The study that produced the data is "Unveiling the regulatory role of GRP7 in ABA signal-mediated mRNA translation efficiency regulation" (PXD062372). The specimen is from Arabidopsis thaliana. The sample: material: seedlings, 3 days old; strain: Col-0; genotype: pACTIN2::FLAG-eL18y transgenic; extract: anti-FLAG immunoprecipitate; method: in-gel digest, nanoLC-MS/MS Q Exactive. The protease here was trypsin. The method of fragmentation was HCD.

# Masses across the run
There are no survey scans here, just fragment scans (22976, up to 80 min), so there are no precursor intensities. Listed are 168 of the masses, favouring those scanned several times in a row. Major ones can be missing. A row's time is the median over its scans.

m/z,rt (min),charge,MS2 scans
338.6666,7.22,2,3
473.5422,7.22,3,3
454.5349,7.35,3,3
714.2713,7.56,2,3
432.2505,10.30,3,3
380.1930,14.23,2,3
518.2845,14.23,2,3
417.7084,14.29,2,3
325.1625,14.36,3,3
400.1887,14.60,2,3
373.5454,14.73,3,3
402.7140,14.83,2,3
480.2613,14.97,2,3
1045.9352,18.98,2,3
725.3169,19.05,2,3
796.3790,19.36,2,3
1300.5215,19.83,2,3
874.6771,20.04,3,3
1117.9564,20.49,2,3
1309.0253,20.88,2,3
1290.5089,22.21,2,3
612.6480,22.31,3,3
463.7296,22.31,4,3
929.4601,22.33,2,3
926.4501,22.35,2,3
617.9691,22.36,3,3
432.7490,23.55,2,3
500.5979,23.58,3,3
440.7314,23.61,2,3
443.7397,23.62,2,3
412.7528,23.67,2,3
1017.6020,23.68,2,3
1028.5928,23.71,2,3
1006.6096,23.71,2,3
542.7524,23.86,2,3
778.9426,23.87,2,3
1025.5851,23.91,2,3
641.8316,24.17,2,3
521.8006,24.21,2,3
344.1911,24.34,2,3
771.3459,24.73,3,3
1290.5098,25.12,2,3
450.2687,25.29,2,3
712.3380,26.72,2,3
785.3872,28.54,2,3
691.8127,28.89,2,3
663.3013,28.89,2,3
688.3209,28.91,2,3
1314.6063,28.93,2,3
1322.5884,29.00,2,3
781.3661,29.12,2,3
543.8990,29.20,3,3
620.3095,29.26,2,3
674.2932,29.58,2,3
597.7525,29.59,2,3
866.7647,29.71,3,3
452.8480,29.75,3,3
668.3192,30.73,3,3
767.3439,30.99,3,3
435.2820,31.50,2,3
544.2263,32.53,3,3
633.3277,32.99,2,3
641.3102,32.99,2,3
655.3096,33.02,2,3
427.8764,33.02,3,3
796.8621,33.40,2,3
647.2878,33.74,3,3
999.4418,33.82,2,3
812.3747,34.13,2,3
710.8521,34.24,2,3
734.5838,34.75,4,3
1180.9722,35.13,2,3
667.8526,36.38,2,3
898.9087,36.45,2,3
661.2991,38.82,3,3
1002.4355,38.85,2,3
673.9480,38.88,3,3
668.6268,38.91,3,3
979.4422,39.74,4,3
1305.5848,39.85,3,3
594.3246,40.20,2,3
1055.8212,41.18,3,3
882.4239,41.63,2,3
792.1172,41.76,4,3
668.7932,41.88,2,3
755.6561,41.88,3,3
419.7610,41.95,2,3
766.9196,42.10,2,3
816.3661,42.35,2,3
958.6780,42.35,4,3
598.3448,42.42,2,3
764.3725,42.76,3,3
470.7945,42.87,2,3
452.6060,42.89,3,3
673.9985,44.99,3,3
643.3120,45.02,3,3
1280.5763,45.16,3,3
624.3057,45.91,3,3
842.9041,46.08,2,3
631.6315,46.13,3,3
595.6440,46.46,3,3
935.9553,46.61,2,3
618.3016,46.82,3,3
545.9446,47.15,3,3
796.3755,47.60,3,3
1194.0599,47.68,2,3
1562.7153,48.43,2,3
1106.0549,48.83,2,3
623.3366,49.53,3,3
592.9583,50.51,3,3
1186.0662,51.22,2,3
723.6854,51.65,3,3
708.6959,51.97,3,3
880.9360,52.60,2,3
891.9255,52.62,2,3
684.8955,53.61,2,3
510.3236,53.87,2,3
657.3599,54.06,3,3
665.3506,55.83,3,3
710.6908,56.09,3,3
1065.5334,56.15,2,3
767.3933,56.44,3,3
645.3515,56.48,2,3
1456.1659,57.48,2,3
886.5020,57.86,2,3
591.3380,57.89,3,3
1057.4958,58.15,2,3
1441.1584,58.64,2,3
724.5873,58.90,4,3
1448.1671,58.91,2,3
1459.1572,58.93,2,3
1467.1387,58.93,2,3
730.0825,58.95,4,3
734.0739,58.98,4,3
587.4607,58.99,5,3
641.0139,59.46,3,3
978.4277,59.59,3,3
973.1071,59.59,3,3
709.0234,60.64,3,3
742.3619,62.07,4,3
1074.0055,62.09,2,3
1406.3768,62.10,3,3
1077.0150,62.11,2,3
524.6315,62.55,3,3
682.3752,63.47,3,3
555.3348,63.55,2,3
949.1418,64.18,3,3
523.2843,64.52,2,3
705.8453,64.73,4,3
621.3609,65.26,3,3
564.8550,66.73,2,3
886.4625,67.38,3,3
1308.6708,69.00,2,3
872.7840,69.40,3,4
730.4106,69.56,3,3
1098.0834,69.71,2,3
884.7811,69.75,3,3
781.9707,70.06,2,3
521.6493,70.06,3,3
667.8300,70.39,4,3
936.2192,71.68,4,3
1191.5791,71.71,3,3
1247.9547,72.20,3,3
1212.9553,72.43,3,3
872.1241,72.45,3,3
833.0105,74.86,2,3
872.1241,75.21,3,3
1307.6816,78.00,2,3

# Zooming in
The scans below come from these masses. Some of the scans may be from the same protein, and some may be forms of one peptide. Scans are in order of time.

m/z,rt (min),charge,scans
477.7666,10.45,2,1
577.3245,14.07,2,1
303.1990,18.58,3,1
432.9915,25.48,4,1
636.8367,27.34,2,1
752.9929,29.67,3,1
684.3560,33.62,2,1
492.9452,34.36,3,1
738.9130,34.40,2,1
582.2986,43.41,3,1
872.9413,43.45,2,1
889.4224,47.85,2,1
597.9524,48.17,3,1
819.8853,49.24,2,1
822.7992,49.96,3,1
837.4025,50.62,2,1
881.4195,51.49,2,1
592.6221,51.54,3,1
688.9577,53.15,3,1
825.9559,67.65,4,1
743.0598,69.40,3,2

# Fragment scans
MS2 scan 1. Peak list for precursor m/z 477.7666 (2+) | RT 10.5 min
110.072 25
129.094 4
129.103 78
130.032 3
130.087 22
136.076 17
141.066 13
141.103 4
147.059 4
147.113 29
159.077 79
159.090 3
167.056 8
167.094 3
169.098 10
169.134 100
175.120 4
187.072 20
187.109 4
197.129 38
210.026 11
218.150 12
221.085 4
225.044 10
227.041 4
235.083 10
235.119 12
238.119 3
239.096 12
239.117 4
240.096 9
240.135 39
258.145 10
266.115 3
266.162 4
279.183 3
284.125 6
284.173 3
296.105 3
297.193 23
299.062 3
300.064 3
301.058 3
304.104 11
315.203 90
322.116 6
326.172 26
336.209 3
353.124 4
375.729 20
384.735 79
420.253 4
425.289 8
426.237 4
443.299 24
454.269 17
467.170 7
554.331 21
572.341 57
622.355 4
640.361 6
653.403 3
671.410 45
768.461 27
Candidate sequences:
1) ADPVLQSPK: good
Marked peaks:
110.072 25 n/a
129.094 4 n/a
129.103 78 y1-18
130.032 3 n/a
130.087 22 y1-17
136.076 17 n/a
141.066 13 n/a
141.103 4 n/a
147.059 4 n/a
147.113 29 y1
159.077 79 a2
159.090 3 n/a
167.056 8 n/a
167.094 3 n/a
169.098 10 n/a
169.134 100 n/a
175.120 4 n/a
187.072 20 b2
187.109 4 n/a
197.129 38 n/a
210.026 11 n/a
218.150 12 n/a
221.085 4 n/a
225.044 10 n/a
227.041 4 n/a
235.083 10 n/a
235.119 12 n/a
238.119 3 n/a
239.096 12 n/a
239.117 4 n/a
240.096 9 n/a
240.135 39 n/a
258.145 10 n/a
266.115 3 b3-18
266.162 4 n/a
279.183 3 n/a
284.125 6 b3
284.173 3 n/a
296.105 3 n/a
297.193 23 n/a
299.062 3 n/a
300.064 3 n/a
301.058 3 n/a
304.104 11 n/a
315.203 90 n/a
322.116 6 n/a
326.172 26 n/a
336.209 3 y6(2+)
353.124 4 n/a
375.729 20 y7-18(2+)
384.735 79 y7(2+)
420.253 4 n/a
425.289 8 n/a
426.237 4 LQSP internal
443.299 24 n/a
454.269 17 n/a
467.170 7 n/a
554.331 21 y5-18
572.341 57 y5
622.355 4 PVLQSP internal
640.361 6 n/a
653.403 3 y6-18
671.410 45 y6
768.461 27 y7

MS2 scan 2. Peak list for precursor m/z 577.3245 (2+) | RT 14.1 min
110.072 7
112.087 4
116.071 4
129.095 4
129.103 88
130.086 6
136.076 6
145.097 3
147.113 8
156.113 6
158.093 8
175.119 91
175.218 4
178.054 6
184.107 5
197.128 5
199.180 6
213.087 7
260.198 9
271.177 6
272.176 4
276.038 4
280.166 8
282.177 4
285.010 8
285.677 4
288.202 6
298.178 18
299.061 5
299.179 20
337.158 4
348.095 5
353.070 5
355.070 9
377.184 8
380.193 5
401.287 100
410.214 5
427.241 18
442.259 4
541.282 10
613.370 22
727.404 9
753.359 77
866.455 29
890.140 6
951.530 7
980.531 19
Candidate sequences: unassigned

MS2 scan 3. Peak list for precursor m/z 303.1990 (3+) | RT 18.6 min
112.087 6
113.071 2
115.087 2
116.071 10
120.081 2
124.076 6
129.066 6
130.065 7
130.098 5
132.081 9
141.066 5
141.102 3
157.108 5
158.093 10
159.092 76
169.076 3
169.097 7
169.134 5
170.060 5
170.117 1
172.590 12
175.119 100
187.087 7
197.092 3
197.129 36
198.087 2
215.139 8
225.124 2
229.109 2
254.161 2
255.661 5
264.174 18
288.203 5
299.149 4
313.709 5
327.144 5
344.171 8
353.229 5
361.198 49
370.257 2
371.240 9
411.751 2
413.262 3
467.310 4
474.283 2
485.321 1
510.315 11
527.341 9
Candidate sequences:
1) APLVRVPR: firm
Marked peaks:
112.087 6 immonium R-17
113.071 2 n/a
115.087 2 n/a
116.071 10 n/a
120.081 2 n/a
124.076 6 n/a
129.066 6 n/a
130.065 7 n/a
130.098 5 n/a
132.081 9 n/a
141.066 5 n/a
141.102 3 a2
157.108 5 y1-18
158.093 10 y1-17
159.092 76 n/a
169.076 3 n/a
169.097 7 b2
169.134 5 n/a
170.060 5 n/a
170.117 1 n/a
172.590 12 n/a
175.119 100 y1
187.087 7 n/a
197.092 3 n/a
197.129 36 n/a
198.087 2 n/a
215.139 8 n/a
225.124 2 n/a
229.109 2 n/a
254.161 2 y2-18
255.661 5 y4-17(2+)
264.174 18 y4(2+)
288.203 5 n/a
299.149 4 n/a
313.709 5 y5(2+)
327.144 5 n/a
344.171 8 n/a
353.229 5 y3-18
361.198 49 n/a
370.257 2 n/a
371.240 9 y3
411.751 2 n/a
413.262 3 n/a
467.310 4 n/a
474.283 2 n/a
485.321 1 n/a
510.315 11 y4-17
527.341 9 y4

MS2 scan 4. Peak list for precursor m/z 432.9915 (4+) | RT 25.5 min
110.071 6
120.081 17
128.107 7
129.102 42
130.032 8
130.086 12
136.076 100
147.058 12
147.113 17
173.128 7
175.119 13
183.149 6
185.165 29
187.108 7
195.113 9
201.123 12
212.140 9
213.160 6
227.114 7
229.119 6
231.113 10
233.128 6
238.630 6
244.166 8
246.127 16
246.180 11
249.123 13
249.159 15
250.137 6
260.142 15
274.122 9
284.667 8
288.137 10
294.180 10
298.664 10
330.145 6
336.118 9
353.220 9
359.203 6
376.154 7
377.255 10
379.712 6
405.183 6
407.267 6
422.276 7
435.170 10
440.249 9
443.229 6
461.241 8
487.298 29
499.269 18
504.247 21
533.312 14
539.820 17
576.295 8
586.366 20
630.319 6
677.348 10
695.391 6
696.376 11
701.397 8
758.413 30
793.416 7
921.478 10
Candidate sequences:
1) C[+57.0215]VK[+14.0157]PPVIYGDVSRPK: fair
Marked peaks:
110.071 6 n/a
120.081 17 n/a
128.107 7 n/a
129.102 42 y1-18
130.032 8 n/a
130.086 12 y1-17
136.076 100 immonium Y
147.058 12 n/a
147.113 17 y1
173.128 7 n/a
175.119 13 n/a
183.149 6 n/a
185.165 29 n/a
187.108 7 n/a
195.113 9 n/a
201.123 12 n/a
212.140 9 n/a
213.160 6 n/a
227.114 7 n/a
229.119 6 n/a
231.113 10 n/a
233.128 6 n/a
238.630 6 n/a
244.166 8 y2
246.127 16 n/a
246.180 11 n/a
249.123 13 n/a
249.159 15 n/a
250.137 6 b4(2+)
260.142 15 n/a
274.122 9 n/a
284.667 8 n/a
288.137 10 n/a
294.180 10 PPV internal
298.664 10 b5(2+)
330.145 6 n/a
336.118 9 YGD internal
353.220 9 n/a
359.203 6 n/a
376.154 7 n/a
377.255 10 n/a
379.712 6 y7(2+)
405.183 6 n/a
407.267 6 PPVI internal
422.276 7 n/a
435.170 10 n/a
440.249 9 n/a
443.229 6 n/a
461.241 8 y8(2+)
487.298 29 y4
499.269 18 b4
504.247 21 n/a
533.312 14 n/a
539.820 17 n/a
576.295 8 n/a
586.366 20 y5
630.319 6 n/a
677.348 10 n/a
695.391 6 b6
696.376 11 n/a
701.397 8 y6
758.413 30 y7
793.416 7 n/a
921.478 10 y8

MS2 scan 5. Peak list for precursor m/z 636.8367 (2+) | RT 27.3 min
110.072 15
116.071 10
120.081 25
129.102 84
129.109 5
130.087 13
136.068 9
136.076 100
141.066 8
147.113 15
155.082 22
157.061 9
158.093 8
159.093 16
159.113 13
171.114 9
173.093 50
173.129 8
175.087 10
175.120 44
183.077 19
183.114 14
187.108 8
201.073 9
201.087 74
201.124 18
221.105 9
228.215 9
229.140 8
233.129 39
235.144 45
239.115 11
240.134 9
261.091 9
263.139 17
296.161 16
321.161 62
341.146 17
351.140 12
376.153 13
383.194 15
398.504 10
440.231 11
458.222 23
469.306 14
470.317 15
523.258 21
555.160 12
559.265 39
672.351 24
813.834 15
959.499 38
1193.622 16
Candidate sequences:
1) EAISSIITHC[+71.0371]K: good
Marked peaks:
110.072 15 immonium H
116.071 10 n/a
120.081 25 n/a
129.102 84 y1-18
129.109 5 n/a
130.087 13 y1-17
136.068 9 n/a
136.076 100 n/a
141.066 8 n/a
147.113 15 y1
155.082 22 n/a
157.061 9 n/a
158.093 8 n/a
159.093 16 n/a
159.113 13 n/a
171.114 9 n/a
173.093 50 a2
173.129 8 n/a
175.087 10 n/a
175.120 44 n/a
183.077 19 b2-18
183.114 14 n/a
187.108 8 n/a
201.073 9 n/a
201.087 74 b2
201.124 18 n/a
221.105 9 n/a
228.215 9 n/a
229.140 8 n/a
233.129 39 n/a
235.144 45 n/a
239.115 11 n/a
240.134 9 n/a
261.091 9 n/a
263.139 17 n/a
296.161 16 b3-18
321.161 62 y2
341.146 17 n/a
351.140 12 n/a
376.153 13 n/a
383.194 15 b4-18
398.504 10 n/a
440.231 11 n/a
458.222 23 y3
469.306 14 n/a
470.317 15 n/a
523.258 21 n/a
555.160 12 n/a
559.265 39 y4
672.351 24 y5
813.834 15 n/a
959.499 38 y8
1193.622 16 n/a

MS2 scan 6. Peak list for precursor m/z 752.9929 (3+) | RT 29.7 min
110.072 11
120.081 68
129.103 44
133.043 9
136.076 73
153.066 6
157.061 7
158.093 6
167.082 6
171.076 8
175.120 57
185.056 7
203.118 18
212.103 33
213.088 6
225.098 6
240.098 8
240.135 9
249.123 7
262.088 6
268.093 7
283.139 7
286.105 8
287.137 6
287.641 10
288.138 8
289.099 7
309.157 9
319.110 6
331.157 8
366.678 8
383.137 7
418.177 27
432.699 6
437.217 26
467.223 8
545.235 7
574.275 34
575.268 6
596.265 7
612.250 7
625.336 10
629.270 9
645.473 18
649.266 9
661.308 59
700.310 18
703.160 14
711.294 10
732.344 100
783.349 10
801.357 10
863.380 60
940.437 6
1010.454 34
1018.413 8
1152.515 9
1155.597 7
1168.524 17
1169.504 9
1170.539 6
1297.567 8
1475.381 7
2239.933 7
Candidate sequences:
1) KEC[+57.0215]PNATC[+57.0215]GAGTFMASHFDR: firm
Marked peaks:
110.072 11 immonium H
120.081 68 immonium F
129.103 44 n/a
133.043 9 immonium C(cam)
136.076 73 n/a
153.066 6 n/a
157.061 7 n/a
158.093 6 y1-17
167.082 6 n/a
171.076 8 n/a
175.120 57 y1
185.056 7 n/a
203.118 18 n/a
212.103 33 PN internal
213.088 6 n/a
225.098 6 SH internal
240.098 8 n/a
240.135 9 b2-18
249.123 7 TF internal
262.088 6 TC[+57.0215] internal
268.093 7 n/a
283.139 7 PNA internal
286.105 8 n/a
287.137 6 NAT internal
287.641 10 y4(2+)
288.138 8 n/a
289.099 7 C[+57.0215]GA internal
309.157 9 n/a
319.110 6 TC[+57.0215]G internal
331.157 8 y5(2+)
366.678 8 y6(2+)
383.137 7 n/a
418.177 27 b3
432.699 6 n/a
437.217 26 y3
467.223 8 n/a
545.235 7 n/a
574.275 34 y4
575.268 6 n/a
596.265 7 n/a
612.250 7 b5-17
625.336 10 n/a
629.270 9 b5
645.473 18 n/a
649.266 9 n/a
661.308 59 y5
700.310 18 b6
703.160 14 n/a
711.294 10 n/a
732.344 100 y6
783.349 10 b7-18
801.357 10 b7
863.380 60 y7
940.437 6 n/a
1010.454 34 y8
1018.413 8 b9
1152.515 9 n/a
1155.597 7 n/a
1168.524 17 y10
1169.504 9 n/a
1170.539 6 n/a
1297.567 8 n/a
1475.381 7 n/a
2239.933 7 n/a

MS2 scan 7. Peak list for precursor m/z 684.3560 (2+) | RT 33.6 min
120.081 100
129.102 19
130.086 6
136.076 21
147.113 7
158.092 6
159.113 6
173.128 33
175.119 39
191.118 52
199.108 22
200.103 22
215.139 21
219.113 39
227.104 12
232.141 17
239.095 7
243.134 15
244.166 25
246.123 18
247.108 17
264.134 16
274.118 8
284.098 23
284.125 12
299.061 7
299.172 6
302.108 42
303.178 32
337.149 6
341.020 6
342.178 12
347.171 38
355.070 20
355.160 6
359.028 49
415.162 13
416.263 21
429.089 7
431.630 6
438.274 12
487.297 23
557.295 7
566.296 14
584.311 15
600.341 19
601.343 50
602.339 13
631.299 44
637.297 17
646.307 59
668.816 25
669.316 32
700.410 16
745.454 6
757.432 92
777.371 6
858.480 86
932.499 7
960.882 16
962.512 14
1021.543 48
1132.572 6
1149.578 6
Candidate sequences:
1) FAQYTGVNAIAGR: firm
Marked peaks:
120.081 100 immonium F
129.102 19 n/a
130.086 6 n/a
136.076 21 immonium Y
147.113 7 n/a
158.092 6 y1-17
159.113 6 n/a
173.128 33 n/a
175.119 39 y1
191.118 52 a2
199.108 22 n/a
200.103 22 AQ internal
215.139 21 n/a
219.113 39 b2
227.104 12 n/a
232.141 17 y2
239.095 7 n/a
243.134 15 n/a
244.166 25 n/a
246.123 18 n/a
247.108 17 n/a
264.134 16 n/a
274.118 8 n/a
284.098 23 n/a
284.125 12 n/a
299.061 7 n/a
299.172 6 NAI internal
302.108 42 n/a
303.178 32 y3
337.149 6 n/a
341.020 6 n/a
342.178 12 GVNA internal
347.171 38 b3
355.070 20 n/a
355.160 6 n/a
359.028 49 n/a
415.162 13 n/a
416.263 21 y4
429.089 7 n/a
431.630 6 n/a
438.274 12 n/a
487.297 23 y5
557.295 7 n/a
566.296 14 y11-18(2+)
584.311 15 y6-17
600.341 19 n/a
601.343 50 y6
602.339 13 n/a
631.299 44 n/a
637.297 17 n/a
646.307 59 n/a
668.816 25 n/a
669.316 32 n/a
700.410 16 y7
745.454 6 n/a
757.432 92 y8
777.371 6 n/a
858.480 86 y9
932.499 7 n/a
960.882 16 n/a
962.512 14 n/a
1021.543 48 y10
1132.572 6 y11-17
1149.578 6 n/a

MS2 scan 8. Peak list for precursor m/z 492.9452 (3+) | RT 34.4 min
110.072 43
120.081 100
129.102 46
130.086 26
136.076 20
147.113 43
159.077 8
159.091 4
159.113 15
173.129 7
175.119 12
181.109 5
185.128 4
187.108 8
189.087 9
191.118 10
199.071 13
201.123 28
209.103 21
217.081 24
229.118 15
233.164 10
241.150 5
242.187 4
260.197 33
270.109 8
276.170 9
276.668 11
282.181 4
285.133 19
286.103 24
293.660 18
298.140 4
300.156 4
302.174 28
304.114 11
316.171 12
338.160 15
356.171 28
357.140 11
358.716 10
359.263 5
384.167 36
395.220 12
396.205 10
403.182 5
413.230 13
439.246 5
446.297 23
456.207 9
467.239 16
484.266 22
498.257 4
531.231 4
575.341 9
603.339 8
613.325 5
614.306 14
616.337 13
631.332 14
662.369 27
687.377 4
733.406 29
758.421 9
Candidate sequences:
1) KFHAFLASESVIK: firm
Marked peaks:
110.072 43 immonium H
120.081 100 immonium F
129.102 46 y1-18
130.086 26 y1-17
136.076 20 n/a
147.113 43 y1
159.077 8 AS internal
159.091 4 n/a
159.113 15 SV-28 internal
173.129 7 n/a
175.119 12 n/a
181.109 5 HA-28 internal
185.128 4 LA internal
187.108 8 SV internal
189.087 9 SE-28 internal
191.118 10 n/a
199.071 13 SE-18 internal
201.123 28 n/a
209.103 21 HA internal
217.081 24 SE internal
229.118 15 n/a
233.164 10 n/a
241.150 5 n/a
242.187 4 y2-18
260.197 33 y2
270.109 8 n/a
276.170 9 b2
276.668 11 n/a
282.181 4 n/a
285.133 19 FH internal
286.103 24 SES-18 internal
293.660 18 n/a
298.140 4 n/a
300.156 4 n/a
302.174 28 n/a
304.114 11 SES internal
316.171 12 b5(2+)
338.160 15 n/a
356.171 28 FHA internal
357.140 11 n/a
358.716 10 n/a
359.263 5 y3
384.167 36 n/a
395.220 12 b3-18
396.205 10 b3-17
403.182 5 SESV internal
413.230 13 b3
439.246 5 n/a
446.297 23 y4
456.207 9 n/a
467.239 16 b4-17
484.266 22 b4
498.257 4 n/a
531.231 4 n/a
575.341 9 y5
603.339 8 a5
613.325 5 b5-18
614.306 14 b5-17
616.337 13 n/a
631.332 14 b5
662.369 27 y6
687.377 4 n/a
733.406 29 y7
758.421 9 n/a

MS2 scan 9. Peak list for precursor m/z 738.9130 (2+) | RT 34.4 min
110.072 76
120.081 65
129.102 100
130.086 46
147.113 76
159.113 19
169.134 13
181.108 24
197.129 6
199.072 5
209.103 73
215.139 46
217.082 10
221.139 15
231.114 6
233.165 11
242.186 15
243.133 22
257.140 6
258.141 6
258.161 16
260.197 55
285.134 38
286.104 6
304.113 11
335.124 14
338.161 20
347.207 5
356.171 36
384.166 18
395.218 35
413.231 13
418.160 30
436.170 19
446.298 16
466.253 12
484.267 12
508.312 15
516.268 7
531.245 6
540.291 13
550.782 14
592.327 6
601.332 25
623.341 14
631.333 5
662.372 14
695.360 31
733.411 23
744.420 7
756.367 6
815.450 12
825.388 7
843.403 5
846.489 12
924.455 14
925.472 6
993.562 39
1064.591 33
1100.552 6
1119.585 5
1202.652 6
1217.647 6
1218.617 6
Same neutral mass as scan 8, in a different charge state and at about the same time. The peaks in common include scan 8's b3, b4, b5, y1, y2, y4, y6 and y7.
Candidate sequences:
1) KFHAFLASESVIK: firm
Marked peaks:
110.072 76 immonium H
120.081 65 immonium F
129.102 100 y1-18
130.086 46 y1-17
147.113 76 y1
159.113 19 n/a
169.134 13 n/a
181.108 24 HA-28 internal
197.129 6 n/a
199.072 5 SE-18 internal
209.103 73 HA internal
215.139 46 n/a
217.082 10 SE internal
221.139 15 n/a
231.114 6 n/a
233.165 11 n/a
242.186 15 y2-18
243.133 22 n/a
257.140 6 FH-28 internal
258.141 6 n/a
258.161 16 b2-18
260.197 55 y2
285.134 38 FH internal
286.104 6 SES-18 internal
304.113 11 SES internal
335.124 14 n/a
338.161 20 n/a
347.207 5 n/a
356.171 36 FHA internal
384.166 18 n/a
395.218 35 b3-18
413.231 13 b3
418.160 30 n/a
436.170 19 n/a
446.298 16 y4
466.253 12 b4-18
484.267 12 b4
508.312 15 n/a
516.268 7 b9(2+)
531.245 6 n/a
540.291 13 n/a
550.782 14 b10-18(2+)
592.327 6 y11-18(2+)
601.332 25 y11(2+)
623.341 14 n/a
631.333 5 b5
662.372 14 y6
695.360 31 n/a
733.411 23 y7
744.420 7 b6
756.367 6 n/a
815.450 12 b7
825.388 7 n/a
843.403 5 n/a
846.489 12 y8
924.455 14 n/a
925.472 6 n/a
993.562 39 y9
1064.591 33 y10
1100.552 6 b10-18
1119.585 5 n/a
1202.652 6 n/a
1217.647 6 b11
1218.617 6 n/a

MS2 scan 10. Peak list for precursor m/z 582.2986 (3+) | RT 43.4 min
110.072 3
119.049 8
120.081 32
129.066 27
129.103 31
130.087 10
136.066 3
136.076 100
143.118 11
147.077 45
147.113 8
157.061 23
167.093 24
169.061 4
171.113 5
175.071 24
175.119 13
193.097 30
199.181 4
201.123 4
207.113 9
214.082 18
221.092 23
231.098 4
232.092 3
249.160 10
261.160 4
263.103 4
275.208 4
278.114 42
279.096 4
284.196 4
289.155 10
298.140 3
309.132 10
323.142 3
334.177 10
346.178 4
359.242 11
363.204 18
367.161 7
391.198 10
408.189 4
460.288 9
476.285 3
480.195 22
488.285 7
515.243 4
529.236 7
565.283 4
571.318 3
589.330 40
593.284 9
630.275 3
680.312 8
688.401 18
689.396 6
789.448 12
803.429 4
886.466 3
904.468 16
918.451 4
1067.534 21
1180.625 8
Candidate sequences:
1) SSGYGLIYDTVENAKK: firm
Marked peaks:
110.072 3 n/a
119.049 8 n/a
120.081 32 n/a
129.066 27 n/a
129.103 31 y1-18
130.087 10 y1-17
136.066 3 n/a
136.076 100 immonium Y
143.118 11 GL-28 internal
147.077 45 a2
147.113 8 y1
157.061 23 b2-18
167.093 24 n/a
169.061 4 n/a
171.113 5 GL internal
175.071 24 b2
175.119 13 n/a
193.097 30 GY-28 internal
199.181 4 n/a
201.123 4 TV internal
207.113 9 n/a
214.082 18 b3-18
221.092 23 GY internal
231.098 4 n/a
232.092 3 b3
249.160 10 n/a
261.160 4 n/a
263.103 4 n/a
275.208 4 y2
278.114 42 GYG internal
279.096 4 YD internal
284.196 4 GLI internal
289.155 10 n/a
298.140 3 n/a
309.132 10 n/a
323.142 3 n/a
334.177 10 YGL internal
346.178 4 n/a
359.242 11 n/a
363.204 18 n/a
367.161 7 n/a
391.198 10 GYGL internal
408.189 4 n/a
460.288 9 y4
476.285 3 n/a
480.195 22 n/a
488.285 7 n/a
515.243 4 n/a
529.236 7 n/a
565.283 4 n/a
571.318 3 y5-18
589.330 40 y5
593.284 9 n/a
630.275 3 n/a
680.312 8 n/a
688.401 18 y6
689.396 6 n/a
789.448 12 y7
803.429 4 n/a
886.466 3 y8-18
904.468 16 y8
918.451 4 n/a
1067.534 21 y9
1180.625 8 y10

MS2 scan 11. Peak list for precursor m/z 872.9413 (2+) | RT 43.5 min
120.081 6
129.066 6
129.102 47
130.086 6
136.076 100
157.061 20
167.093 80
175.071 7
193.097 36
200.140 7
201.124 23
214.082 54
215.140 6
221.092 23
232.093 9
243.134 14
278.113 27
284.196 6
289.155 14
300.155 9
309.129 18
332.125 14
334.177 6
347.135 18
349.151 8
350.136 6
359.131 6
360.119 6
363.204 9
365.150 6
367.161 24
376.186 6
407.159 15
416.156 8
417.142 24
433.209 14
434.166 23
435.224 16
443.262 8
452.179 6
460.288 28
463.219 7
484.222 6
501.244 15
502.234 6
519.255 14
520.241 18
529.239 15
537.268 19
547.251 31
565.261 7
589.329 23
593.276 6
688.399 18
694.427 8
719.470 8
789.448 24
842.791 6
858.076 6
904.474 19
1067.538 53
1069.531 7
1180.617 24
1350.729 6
Same neutral mass as scan 10, at another charge and at about the same time. Shared peaks include that scan's b3, y4, y5, y6, y7, y8, y9 and y10.
Candidate sequences:
1) SSGYGLIYDTVENAKK: firm
Marked peaks:
120.081 6 n/a
129.066 6 n/a
129.102 47 y1-18
130.086 6 y1-17
136.076 100 immonium Y
157.061 20 b2-18
167.093 80 n/a
175.071 7 b2
193.097 36 GY-28 internal
200.140 7 AK internal
201.124 23 TV internal
214.082 54 b3-18
215.140 6 n/a
221.092 23 GY internal
232.093 9 b3
243.134 14 n/a
278.113 27 GYG internal
284.196 6 GLI internal
289.155 14 n/a
300.155 9 n/a
309.129 18 n/a
332.125 14 n/a
334.177 6 YGL internal
347.135 18 n/a
349.151 8 n/a
350.136 6 n/a
359.131 6 n/a
360.119 6 n/a
363.204 9 n/a
365.150 6 n/a
367.161 24 n/a
376.186 6 n/a
407.159 15 n/a
416.156 8 n/a
417.142 24 n/a
433.209 14 n/a
434.166 23 b5-18
435.224 16 n/a
443.262 8 y4-17
452.179 6 b5
460.288 28 y4
463.219 7 n/a
484.222 6 n/a
501.244 15 n/a
502.234 6 n/a
519.255 14 n/a
520.241 18 n/a
529.239 15 n/a
537.268 19 a6
547.251 31 b6-18
565.261 7 b6
589.329 23 y5
593.276 6 n/a
688.399 18 y6
694.427 8 n/a
719.470 8 n/a
789.448 24 y7
842.791 6 n/a
858.076 6 n/a
904.474 19 y8
1067.538 53 y9
1069.531 7 n/a
1180.617 24 y10
1350.729 6 y12

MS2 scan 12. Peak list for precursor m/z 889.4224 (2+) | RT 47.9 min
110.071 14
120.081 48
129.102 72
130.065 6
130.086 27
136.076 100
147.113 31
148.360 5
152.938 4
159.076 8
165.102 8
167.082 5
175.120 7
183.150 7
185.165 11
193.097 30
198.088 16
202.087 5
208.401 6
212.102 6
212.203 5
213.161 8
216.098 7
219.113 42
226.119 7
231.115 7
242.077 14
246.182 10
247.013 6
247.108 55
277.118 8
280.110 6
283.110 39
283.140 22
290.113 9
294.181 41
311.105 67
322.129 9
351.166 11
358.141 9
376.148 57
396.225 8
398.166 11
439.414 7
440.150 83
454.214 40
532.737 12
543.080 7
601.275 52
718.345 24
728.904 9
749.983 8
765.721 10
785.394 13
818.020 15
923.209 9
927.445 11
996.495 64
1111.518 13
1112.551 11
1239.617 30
Candidate sequences:
1) M[+15.9949]YEVKDPNAIFC[+57.0215]FK: good
Marked peaks:
110.071 14 n/a
120.081 48 immonium F
129.102 72 y1-18
130.065 6 n/a
130.086 27 y1-17
136.076 100 immonium Y
147.113 31 y1
148.360 5 n/a
152.938 4 n/a
159.076 8 n/a
165.102 8 n/a
167.082 5 n/a
175.120 7 n/a
183.150 7 n/a
185.165 11 n/a
193.097 30 n/a
198.088 16 n/a
202.087 5 n/a
208.401 6 n/a
212.102 6 PN internal
212.203 5 n/a
213.161 8 n/a
216.098 7 n/a
219.113 42 n/a
226.119 7 n/a
231.115 7 n/a
242.077 14 n/a
246.182 10 n/a
247.013 6 n/a
247.108 55 b2-64
277.118 8 n/a
280.110 6 n/a
283.110 39 a2
283.140 22 PNA internal
290.113 9 n/a
294.181 41 y2
311.105 67 b2
322.129 9 n/a
351.166 11 n/a
358.141 9 n/a
376.148 57 b3-64
396.225 8 PNAI internal
398.166 11 DPNA internal
439.414 7 n/a
440.150 83 b3
454.214 40 y3
532.737 12 b9(2+)
543.080 7 n/a
601.275 52 y4
718.345 24 n/a
728.904 9 n/a
749.983 8 n/a
765.721 10 n/a
785.394 13 y6
818.020 15 n/a
923.209 9 n/a
927.445 11 n/a
996.495 64 y8
1111.518 13 y9
1112.551 11 n/a
1239.617 30 y10

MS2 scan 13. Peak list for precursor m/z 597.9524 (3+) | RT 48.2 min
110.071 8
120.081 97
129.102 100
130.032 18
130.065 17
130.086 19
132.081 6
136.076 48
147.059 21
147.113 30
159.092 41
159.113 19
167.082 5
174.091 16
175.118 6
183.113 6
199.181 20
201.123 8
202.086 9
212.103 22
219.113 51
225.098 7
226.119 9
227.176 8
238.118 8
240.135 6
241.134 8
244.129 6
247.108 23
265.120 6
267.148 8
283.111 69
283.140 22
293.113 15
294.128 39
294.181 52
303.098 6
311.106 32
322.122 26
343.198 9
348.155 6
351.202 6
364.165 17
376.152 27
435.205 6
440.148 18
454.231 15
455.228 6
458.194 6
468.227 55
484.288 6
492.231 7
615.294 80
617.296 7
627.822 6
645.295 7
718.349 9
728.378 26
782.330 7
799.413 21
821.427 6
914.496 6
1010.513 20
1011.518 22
Against scan 12, this peptide measures about 14.01 Da heavier. The peaks in common include that scan's b2, b3, y1 and y2. Moved by the same mass: scan 12's y3 to 468.227, y4 to 615.294, y6 to 799.413, y8 to 1010.513.
Candidate sequences:
1) M[+15.9949]YEVKDPNAIFC[+71.0371]FK: fair
Marked peaks:
110.071 8 n/a
120.081 97 immonium F
129.102 100 y1-18
130.032 18 n/a
130.065 17 n/a
130.086 19 y1-17
132.081 6 n/a
136.076 48 immonium Y
147.059 21 n/a
147.113 30 y1
159.092 41 n/a
159.113 19 n/a
167.082 5 n/a
174.091 16 n/a
175.118 6 n/a
183.113 6 n/a
199.181 20 n/a
201.123 8 n/a
202.086 9 n/a
212.103 22 PN internal
219.113 51 n/a
225.098 7 n/a
226.119 9 n/a
227.176 8 n/a
238.118 8 n/a
240.135 6 n/a
241.134 8 n/a
244.129 6 KD internal
247.108 23 b2-64
265.120 6 YE-28 internal
267.148 8 n/a
283.111 69 a2
283.140 22 PNA internal
293.113 15 YE internal
294.128 39 FC[+71.0371]-28 internal
294.181 52 y2
303.098 6 n/a
311.106 32 b2
322.122 26 FC[+71.0371] internal
343.198 9 VKD internal
348.155 6 n/a
351.202 6 n/a
364.165 17 n/a
376.152 27 b3-64
435.205 6 IFC[+71.0371] internal
440.148 18 b3
454.231 15 n/a
455.228 6 KDPN internal
458.194 6 n/a
468.227 55 y3
484.288 6 n/a
492.231 7 n/a
615.294 80 y4
617.296 7 n/a
627.822 6 n/a
645.295 7 n/a
718.349 9 n/a
728.378 26 y5
782.330 7 b6
799.413 21 y6
821.427 6 n/a
914.496 6 n/a
1010.513 20 y8
1011.518 22 y8+i

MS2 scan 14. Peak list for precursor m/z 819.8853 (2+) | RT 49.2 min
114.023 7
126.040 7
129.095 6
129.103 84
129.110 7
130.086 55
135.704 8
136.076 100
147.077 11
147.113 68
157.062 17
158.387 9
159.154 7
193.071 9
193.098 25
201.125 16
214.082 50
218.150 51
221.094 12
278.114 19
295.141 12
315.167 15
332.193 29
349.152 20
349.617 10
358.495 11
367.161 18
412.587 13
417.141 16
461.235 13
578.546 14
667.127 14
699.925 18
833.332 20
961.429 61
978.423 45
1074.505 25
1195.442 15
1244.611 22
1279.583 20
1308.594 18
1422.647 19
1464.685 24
Against scan 11, this peptide measures about 106.11 Da lighter. Moved by the same mass: that scan's y9 to 961.429 (y8 here), y10 to 1074.505 (y9 here), y12 to 1244.611 (y11 here).
Candidate sequences:
1) SSGYGLIYDTVENAK + a sodium ion in place of a proton (+21.982 Da) (site open): good
Marked peaks:
114.023 7 n/a
126.040 7 n/a
129.095 6 n/a
129.103 84 y1-18
129.110 7 n/a
130.086 55 y1-17
135.704 8 n/a
136.076 100 immonium Y
147.077 11 a2
147.113 68 y1
157.062 17 b2-18
158.387 9 n/a
159.154 7 n/a
193.071 9 n/a
193.098 25 GY-28 internal
201.125 16 y2-17
214.082 50 b3-18
218.150 51 y2
221.094 12 GY internal
278.114 19 GYG internal
295.141 12 n/a
315.167 15 y3-17
332.193 29 y3
349.152 20 n/a
349.617 10 n/a
358.495 11 n/a
367.161 18 n/a
412.587 13 n/a
417.141 16 n/a
461.235 13 y4
578.546 14 n/a
667.127 14 n/a
699.925 18 n/a
833.332 20 n/a
961.429 61 y8
978.423 45 b9
1074.505 25 y9
1195.442 15 n/a
1244.611 22 y11
1279.583 20 n/a
1308.594 18 n/a
1422.647 19 n/a
1464.685 24 y13

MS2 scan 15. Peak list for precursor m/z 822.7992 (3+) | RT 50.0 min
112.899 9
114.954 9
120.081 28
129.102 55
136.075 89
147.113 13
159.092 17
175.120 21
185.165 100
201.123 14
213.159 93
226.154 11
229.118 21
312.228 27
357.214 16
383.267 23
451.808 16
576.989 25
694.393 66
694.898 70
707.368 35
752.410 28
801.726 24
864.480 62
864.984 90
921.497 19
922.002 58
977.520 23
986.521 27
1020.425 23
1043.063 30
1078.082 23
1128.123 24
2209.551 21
Candidate sequences:
1) VIVAIENPKDIIVQSARPYGQR: good
Marked peaks:
112.899 9 n/a
114.954 9 n/a
120.081 28 n/a
129.102 55 n/a
136.075 89 immonium Y
147.113 13 n/a
159.092 17 n/a
175.120 21 y1
185.165 100 a2
201.123 14 DI-28 internal
213.159 93 b2
226.154 11 PK internal
229.118 21 DI internal
312.228 27 b3
357.214 16 KDI internal
383.267 23 b4
451.808 16 n/a
576.989 25 n/a
694.393 66 y12(2+)
694.898 70 y12(2+)+i
707.368 35 n/a
752.410 28 n/a
801.726 24 n/a
864.480 62 y15(2+)
864.984 90 y15(2+)+i
921.497 19 y16(2+)
922.002 58 n/a
977.520 23 n/a
986.521 27 n/a
1020.425 23 n/a
1043.063 30 n/a
1078.082 23 y19(2+)
1128.123 24 n/a
2209.551 21 n/a

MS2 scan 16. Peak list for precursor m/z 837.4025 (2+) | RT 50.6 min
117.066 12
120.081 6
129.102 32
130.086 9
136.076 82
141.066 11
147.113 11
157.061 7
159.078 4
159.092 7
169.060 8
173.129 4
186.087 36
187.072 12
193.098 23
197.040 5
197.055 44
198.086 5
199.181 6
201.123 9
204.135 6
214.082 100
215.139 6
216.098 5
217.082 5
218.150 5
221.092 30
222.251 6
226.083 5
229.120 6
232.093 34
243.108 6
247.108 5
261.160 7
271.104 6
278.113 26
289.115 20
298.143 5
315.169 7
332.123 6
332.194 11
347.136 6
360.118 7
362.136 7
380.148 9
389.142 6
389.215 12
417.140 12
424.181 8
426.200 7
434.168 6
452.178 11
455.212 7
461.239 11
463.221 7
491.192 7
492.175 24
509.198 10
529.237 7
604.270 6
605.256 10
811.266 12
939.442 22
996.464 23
Relative to scan 14, the neutral mass is about 35.03 Da heavier. Shared peaks include that scan's y1, y2, y3 and y4.
Candidate sequences:
1) [+57.0215]-SSGYGLIYDTVENAK: tentative
Marked peaks:
117.066 12 a1
120.081 6 n/a
129.102 32 y1-18
130.086 9 y1-17
136.076 82 immonium Y
141.066 11 n/a
147.113 11 y1
157.061 7 n/a
159.078 4 n/a
159.092 7 n/a
169.060 8 n/a
173.129 4 n/a
186.087 36 NA internal
187.072 12 n/a
193.098 23 GY-28 internal
197.040 5 n/a
197.055 44 n/a
198.086 5 n/a
199.181 6 n/a
201.123 9 y2-17
204.135 6 n/a
214.082 100 b2-18
215.139 6 n/a
216.098 5 n/a
217.082 5 DT internal
218.150 5 y2
221.092 30 GY internal
222.251 6 n/a
226.083 5 n/a
229.120 6 VE internal
232.093 34 b2
243.108 6 n/a
247.108 5 n/a
261.160 7 n/a
271.104 6 b3-18
278.113 26 GYG internal
289.115 20 b3
298.143 5 n/a
315.169 7 y3-17
332.123 6 n/a
332.194 11 y3
347.136 6 n/a
360.118 7 n/a
362.136 7 YDT-18 internal
380.148 9 YDT internal
389.142 6 n/a
389.215 12 n/a
417.140 12 n/a
424.181 8 a4
426.200 7 n/a
434.168 6 b4-18
452.178 11 b4
455.212 7 n/a
461.239 11 y4
463.221 7 n/a
491.192 7 b5-18
492.175 24 n/a
509.198 10 b5
529.237 7 n/a
604.270 6 b6-18
605.256 10 n/a
811.266 12 n/a
939.442 22 y8
996.464 23 n/a

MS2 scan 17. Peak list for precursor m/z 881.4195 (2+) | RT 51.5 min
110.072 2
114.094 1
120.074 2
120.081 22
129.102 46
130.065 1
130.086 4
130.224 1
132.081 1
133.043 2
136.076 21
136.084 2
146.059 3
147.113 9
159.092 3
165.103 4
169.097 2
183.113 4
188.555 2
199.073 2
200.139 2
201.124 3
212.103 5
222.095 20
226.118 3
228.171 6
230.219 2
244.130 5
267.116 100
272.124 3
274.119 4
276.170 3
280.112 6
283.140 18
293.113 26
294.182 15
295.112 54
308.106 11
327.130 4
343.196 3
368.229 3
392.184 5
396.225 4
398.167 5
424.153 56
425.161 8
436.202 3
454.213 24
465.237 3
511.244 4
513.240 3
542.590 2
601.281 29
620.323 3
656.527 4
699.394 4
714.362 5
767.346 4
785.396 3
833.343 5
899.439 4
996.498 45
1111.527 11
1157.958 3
Compared with scan 12, the neutral mass is about 16.01 Da lighter. Shared peaks include scan 12's y1, y2, y3, y4, y6, y8 and y9. Shifted by that mass: that scan's b3 to 424.153.
Candidate sequences:
1) MYEVKDPNAIFC[+57.0215]FK: firm
Marked peaks:
110.072 2 n/a
114.094 1 n/a
120.074 2 n/a
120.081 22 immonium F
129.102 46 y1-18
130.065 1 n/a
130.086 4 y1-17
130.224 1 n/a
132.081 1 n/a
133.043 2 immonium C(cam)
136.076 21 immonium Y
136.084 2 n/a
146.059 3 n/a
147.113 9 y1
159.092 3 n/a
165.103 4 n/a
169.097 2 n/a
183.113 4 n/a
188.555 2 n/a
199.073 2 n/a
200.139 2 n/a
201.124 3 n/a
212.103 5 PN internal
222.095 20 n/a
226.118 3 n/a
228.171 6 VK internal
230.219 2 n/a
244.130 5 KD internal
267.116 100 a2
272.124 3 n/a
274.119 4 n/a
276.170 3 y2-18
280.112 6 FC[+57.0215]-28 internal
283.140 18 PNA internal
293.113 26 YE internal
294.182 15 y2
295.112 54 b2
308.106 11 FC[+57.0215] internal
327.130 4 DPN internal
343.196 3 VKD internal
368.229 3 n/a
392.184 5 YEV internal
396.225 4 PNAI internal
398.167 5 DPNA internal
424.153 56 b3
425.161 8 n/a
436.202 3 y3-18
454.213 24 y3
465.237 3 n/a
511.244 4 n/a
513.240 3 n/a
542.590 2 n/a
601.281 29 y4
620.323 3 n/a
656.527 4 n/a
699.394 4 n/a
714.362 5 y5
767.346 4 n/a
785.396 3 y6
833.343 5 n/a
899.439 4 y7
996.498 45 y8
1111.527 11 y9
1157.958 3 n/a

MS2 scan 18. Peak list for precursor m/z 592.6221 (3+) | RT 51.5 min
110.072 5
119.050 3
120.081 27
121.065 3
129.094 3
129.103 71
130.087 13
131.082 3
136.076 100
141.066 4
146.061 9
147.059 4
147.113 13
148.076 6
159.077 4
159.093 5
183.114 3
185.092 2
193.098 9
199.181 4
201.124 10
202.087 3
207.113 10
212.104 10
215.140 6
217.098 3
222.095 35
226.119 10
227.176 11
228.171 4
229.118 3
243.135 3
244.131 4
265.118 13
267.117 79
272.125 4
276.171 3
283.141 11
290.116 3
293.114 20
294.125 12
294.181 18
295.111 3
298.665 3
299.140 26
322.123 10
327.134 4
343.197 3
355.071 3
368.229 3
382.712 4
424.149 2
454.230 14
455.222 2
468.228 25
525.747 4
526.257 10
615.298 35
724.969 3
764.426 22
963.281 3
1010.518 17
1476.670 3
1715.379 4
Compared with scan 17, this peptide measures about 14.02 Da heavier. The peaks in common include that scan's b2, b3, y1 and y2. Shifted by that mass: scan 17's y3 to 468.228, y4 to 615.298, y8 to 1010.518.
Candidate sequences:
1) MYEVKDPNAIFC[+71.0371]FK: fair
Marked peaks:
110.072 5 n/a
119.050 3 n/a
120.081 27 immonium F
121.065 3 n/a
129.094 3 n/a
129.103 71 y1-18
130.087 13 y1-17
131.082 3 n/a
136.076 100 immonium Y
141.066 4 n/a
146.061 9 n/a
147.059 4 n/a
147.113 13 y1
148.076 6 n/a
159.077 4 n/a
159.093 5 n/a
183.114 3 n/a
185.092 2 n/a
193.098 9 n/a
199.181 4 n/a
201.124 10 EV-28 internal
202.087 3 n/a
207.113 10 n/a
212.104 10 PN internal
215.140 6 n/a
217.098 3 n/a
222.095 35 n/a
226.119 10 n/a
227.176 11 n/a
228.171 4 VK internal
229.118 3 EV internal
243.135 3 n/a
244.131 4 KD internal
265.118 13 YE-28 internal
267.117 79 a2
272.125 4 n/a
276.171 3 y2-18
283.141 11 PNA internal
290.116 3 n/a
293.114 20 YE internal
294.125 12 FC[+71.0371]-28 internal
294.181 18 y2
295.111 3 b2
298.665 3 n/a
299.140 26 n/a
322.123 10 FC[+71.0371] internal
327.134 4 n/a
343.197 3 VKD internal
355.071 3 n/a
368.229 3 n/a
382.712 4 n/a
424.149 2 b3
454.230 14 n/a
455.222 2 KDPN internal
468.228 25 y3
525.747 4 n/a
526.257 10 n/a
615.298 35 y4
724.969 3 n/a
764.426 22 n/a
963.281 3 n/a
1010.518 17 y8
1476.670 3 n/a
1715.379 4 n/a

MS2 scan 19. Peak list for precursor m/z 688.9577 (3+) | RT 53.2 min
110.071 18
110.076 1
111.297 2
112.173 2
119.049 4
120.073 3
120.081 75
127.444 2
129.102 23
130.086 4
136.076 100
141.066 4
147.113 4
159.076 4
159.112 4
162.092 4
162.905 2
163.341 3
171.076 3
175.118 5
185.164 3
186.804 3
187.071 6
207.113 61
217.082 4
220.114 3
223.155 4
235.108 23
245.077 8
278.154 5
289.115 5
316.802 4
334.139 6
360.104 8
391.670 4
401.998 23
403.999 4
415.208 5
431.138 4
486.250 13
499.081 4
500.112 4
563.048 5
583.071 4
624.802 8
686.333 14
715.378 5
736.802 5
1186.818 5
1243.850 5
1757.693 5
Candidate sequences:
1) YAADEDAFFADYAEAHMK: good
Marked peaks:
110.071 18 immonium H
110.076 1 n/a
111.297 2 n/a
112.173 2 n/a
119.049 4 n/a
120.073 3 n/a
120.081 75 immonium F
127.444 2 n/a
129.102 23 y1-18
130.086 4 y1-17
136.076 100 immonium Y
141.066 4 n/a
147.113 4 y1
159.076 4 AD-28 internal
159.112 4 n/a
162.092 4 n/a
162.905 2 n/a
163.341 3 n/a
171.076 3 n/a
175.118 5 n/a
185.164 3 n/a
186.804 3 n/a
187.071 6 AD internal
207.113 61 a2
217.082 4 DE-28 internal
220.114 3 n/a
223.155 4 n/a
235.108 23 b2
245.077 8 DE internal
278.154 5 y2
289.115 5 n/a
316.802 4 n/a
334.139 6 DAF internal
360.104 8 DED internal
391.670 4 n/a
401.998 23 n/a
403.999 4 n/a
415.208 5 y3
431.138 4 ADED internal
486.250 13 y4
499.081 4 n/a
500.112 4 n/a
563.048 5 n/a
583.071 4 n/a
624.802 8 n/a
686.333 14 y6
715.378 5 n/a
736.802 5 n/a
1186.818 5 n/a
1243.850 5 n/a
1757.693 5 n/a

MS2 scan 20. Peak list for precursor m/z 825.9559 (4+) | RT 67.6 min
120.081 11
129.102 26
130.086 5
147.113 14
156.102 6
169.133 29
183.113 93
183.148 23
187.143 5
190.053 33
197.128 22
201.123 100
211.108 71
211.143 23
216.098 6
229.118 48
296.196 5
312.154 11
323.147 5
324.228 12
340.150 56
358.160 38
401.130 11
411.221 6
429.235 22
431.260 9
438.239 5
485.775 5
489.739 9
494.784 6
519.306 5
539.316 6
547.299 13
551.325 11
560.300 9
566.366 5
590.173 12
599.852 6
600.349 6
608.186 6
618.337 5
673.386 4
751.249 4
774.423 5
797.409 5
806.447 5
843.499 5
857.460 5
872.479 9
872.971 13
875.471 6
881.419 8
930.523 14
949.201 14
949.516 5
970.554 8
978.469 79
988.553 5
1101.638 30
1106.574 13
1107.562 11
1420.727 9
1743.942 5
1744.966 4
Candidate sequences:
1) EVEVPVVGGHAGVTILPLLSQVKPPC[+71.0371]SFTQK: speculative
Marked peaks:
120.081 11 immonium F
129.102 26 y1-18
130.086 5 y1-17
147.113 14 y1
156.102 6 n/a
169.133 29 VP-28 internal
183.113 93 n/a
183.148 23 LP-28 internal
187.143 5 n/a
190.053 33 n/a
197.128 22 VP internal
201.123 100 a2
211.108 71 b2-18
211.143 23 LP internal
216.098 6 SQ internal
229.118 48 b2
296.196 5 VPV internal
312.154 11 n/a
323.147 5 GGHA internal
324.228 12 ILP internal
340.150 56 b3-18
358.160 38 b3
401.130 11 n/a
411.221 6 n/a
429.235 22 n/a
431.260 9 n/a
438.239 5 n/a
485.775 5 n/a
489.739 9 y8(2+)
494.784 6 n/a
519.306 5 n/a
539.316 6 PLLSQ internal
547.299 13 PVVGGH internal
551.325 11 n/a
560.300 9 n/a
566.366 5 n/a
590.173 12 n/a
599.852 6 n/a
600.349 6 n/a
608.186 6 n/a
618.337 5 n/a
673.386 4 n/a
751.249 4 n/a
774.423 5 n/a
797.409 5 n/a
806.447 5 n/a
843.499 5 n/a
857.460 5 n/a
872.479 9 y15(2+)
872.971 13 n/a
875.471 6 n/a
881.419 8 y7
930.523 14 n/a
949.201 14 n/a
949.516 5 n/a
970.554 8 n/a
978.469 79 y8
988.553 5 n/a
1101.638 30 n/a
1106.574 13 y9
1107.562 11 n/a
1420.727 9 y12
1743.942 5 y15
1744.966 4 n/a

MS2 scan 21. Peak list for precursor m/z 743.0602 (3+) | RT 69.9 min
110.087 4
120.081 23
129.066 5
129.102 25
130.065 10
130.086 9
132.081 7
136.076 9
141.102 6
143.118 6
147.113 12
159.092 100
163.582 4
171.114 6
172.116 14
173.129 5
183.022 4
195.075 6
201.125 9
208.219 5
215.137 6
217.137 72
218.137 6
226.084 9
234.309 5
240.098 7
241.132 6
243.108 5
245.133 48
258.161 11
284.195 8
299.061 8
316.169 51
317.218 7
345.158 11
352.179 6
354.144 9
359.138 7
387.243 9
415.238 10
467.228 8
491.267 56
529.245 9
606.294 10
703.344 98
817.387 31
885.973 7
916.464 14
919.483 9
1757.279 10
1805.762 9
Candidate sequences:
1) MLAVLEQNILWVNPDC[+71.0371]GLK: good
Marked peaks:
110.087 4 n/a
120.081 23 n/a
129.066 5 n/a
129.102 25 y1-18
130.065 10 n/a
130.086 9 y1-17
132.081 7 n/a
136.076 9 n/a
141.102 6 n/a
143.118 6 AV-28 internal
147.113 12 y1
159.092 100 immonium W
163.582 4 n/a
171.114 6 AV internal
172.116 14 n/a
173.129 5 n/a
183.022 4 n/a
195.075 6 n/a
201.125 9 n/a
208.219 5 n/a
215.137 6 n/a
217.137 72 a2
218.137 6 n/a
226.084 9 n/a
234.309 5 n/a
240.098 7 n/a
241.132 6 n/a
243.108 5 QN internal
245.133 48 b2
258.161 11 n/a
284.195 8 LAV internal
299.061 8 n/a
316.169 51 b3
317.218 7 y3
345.158 11 C[+71.0371]GL internal
352.179 6 y6(2+)
354.144 9 n/a
359.138 7 n/a
387.243 9 a4
415.238 10 b4
467.228 8 n/a
491.267 56 y4
529.245 9 n/a
606.294 10 y5
703.344 98 y6
817.387 31 y7
885.973 7 n/a
916.464 14 y8
919.483 9 n/a
1757.279 10 n/a
1805.762 9 n/a

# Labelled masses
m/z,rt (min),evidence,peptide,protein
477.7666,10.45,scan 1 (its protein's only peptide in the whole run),ADPVLQSPK,REM7 (rests on one peptide)
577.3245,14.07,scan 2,no label,-
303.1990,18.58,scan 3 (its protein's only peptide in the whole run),APLVRVPR,ABCA10 (rests on one peptide)
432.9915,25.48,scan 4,C[+57.0215]VK[+14.0157]PPVIYGDVSRPK (uncertain),"MS1 (or a close relative), if the peptide is right"
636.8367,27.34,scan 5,EAISSIITHC[+71.0371]K,RPL10AC
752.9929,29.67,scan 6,KEC[+57.0215]PNATC[+57.0215]GAGTFMASHFDR,RPS27AB (or a close relative)
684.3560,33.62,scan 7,FAQYTGVNAIAGR,RPSaB
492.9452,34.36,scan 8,KFHAFLASESVIK,RPL10AC
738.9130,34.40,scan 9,KFHAFLASESVIK,RPL10AC
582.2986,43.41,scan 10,SSGYGLIYDTVENAKK,RPS24B
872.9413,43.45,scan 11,SSGYGLIYDTVENAKK,RPS24B
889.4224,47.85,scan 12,M[+15.9949]YEVKDPNAIFC[+57.0215]FK,RPS24B
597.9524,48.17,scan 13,M[+15.9949]YEVKDPNAIFC[+71.0371]FK (uncertain),"RPS24B, if the peptide is right"
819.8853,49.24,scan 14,SSGYGLIYDTVENAK + a sodium ion in place of a proton (+21.982 Da) (site open),RPS24B
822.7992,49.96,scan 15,VIVAIENPKDIIVQSARPYGQR,RPSaB
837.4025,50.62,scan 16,[+57.0215]-SSGYGLIYDTVENAK (uncertain),"RPS24B, if the peptide is right"
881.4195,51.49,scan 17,MYEVKDPNAIFC[+57.0215]FK,RPS24B
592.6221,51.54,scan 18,MYEVKDPNAIFC[+71.0371]FK (uncertain),"RPS24B, if the peptide is right"
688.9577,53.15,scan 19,YAADEDAFFADYAEAHMK,APX1
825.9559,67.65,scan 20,EVEVPVVGGHAGVTILPLLSQVKPPC[+71.0371]SFTQK (only a guess),"PMDH1, if the peptide is right"
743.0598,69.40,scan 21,MLAVLEQNILWVNPDC[+71.0371]GLK,MS1 (or a close relative)

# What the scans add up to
- Scans 5, 8 and 9: 2 peptides of Large ribosomal subunit protein uL1x (RPL10AC, P59231). These scans cover residues 11-21 and 106-118 of its 217 residues.
- Scans 7 and 15: 2 peptides of Small ribosomal subunit protein uS2y (RPSaB, Q8H173). These scans cover residues 69-90 and 95-107 of its 280 residues.
- Scans 10, 11, 12, 14 and 17: 3 peptides of Small ribosomal subunit protein eS24y (RPS24B, Q8LC83). These scans cover residues 48-61 and 71-86 of its 133 residues. Scans 13, 16 and 18 may belong here too.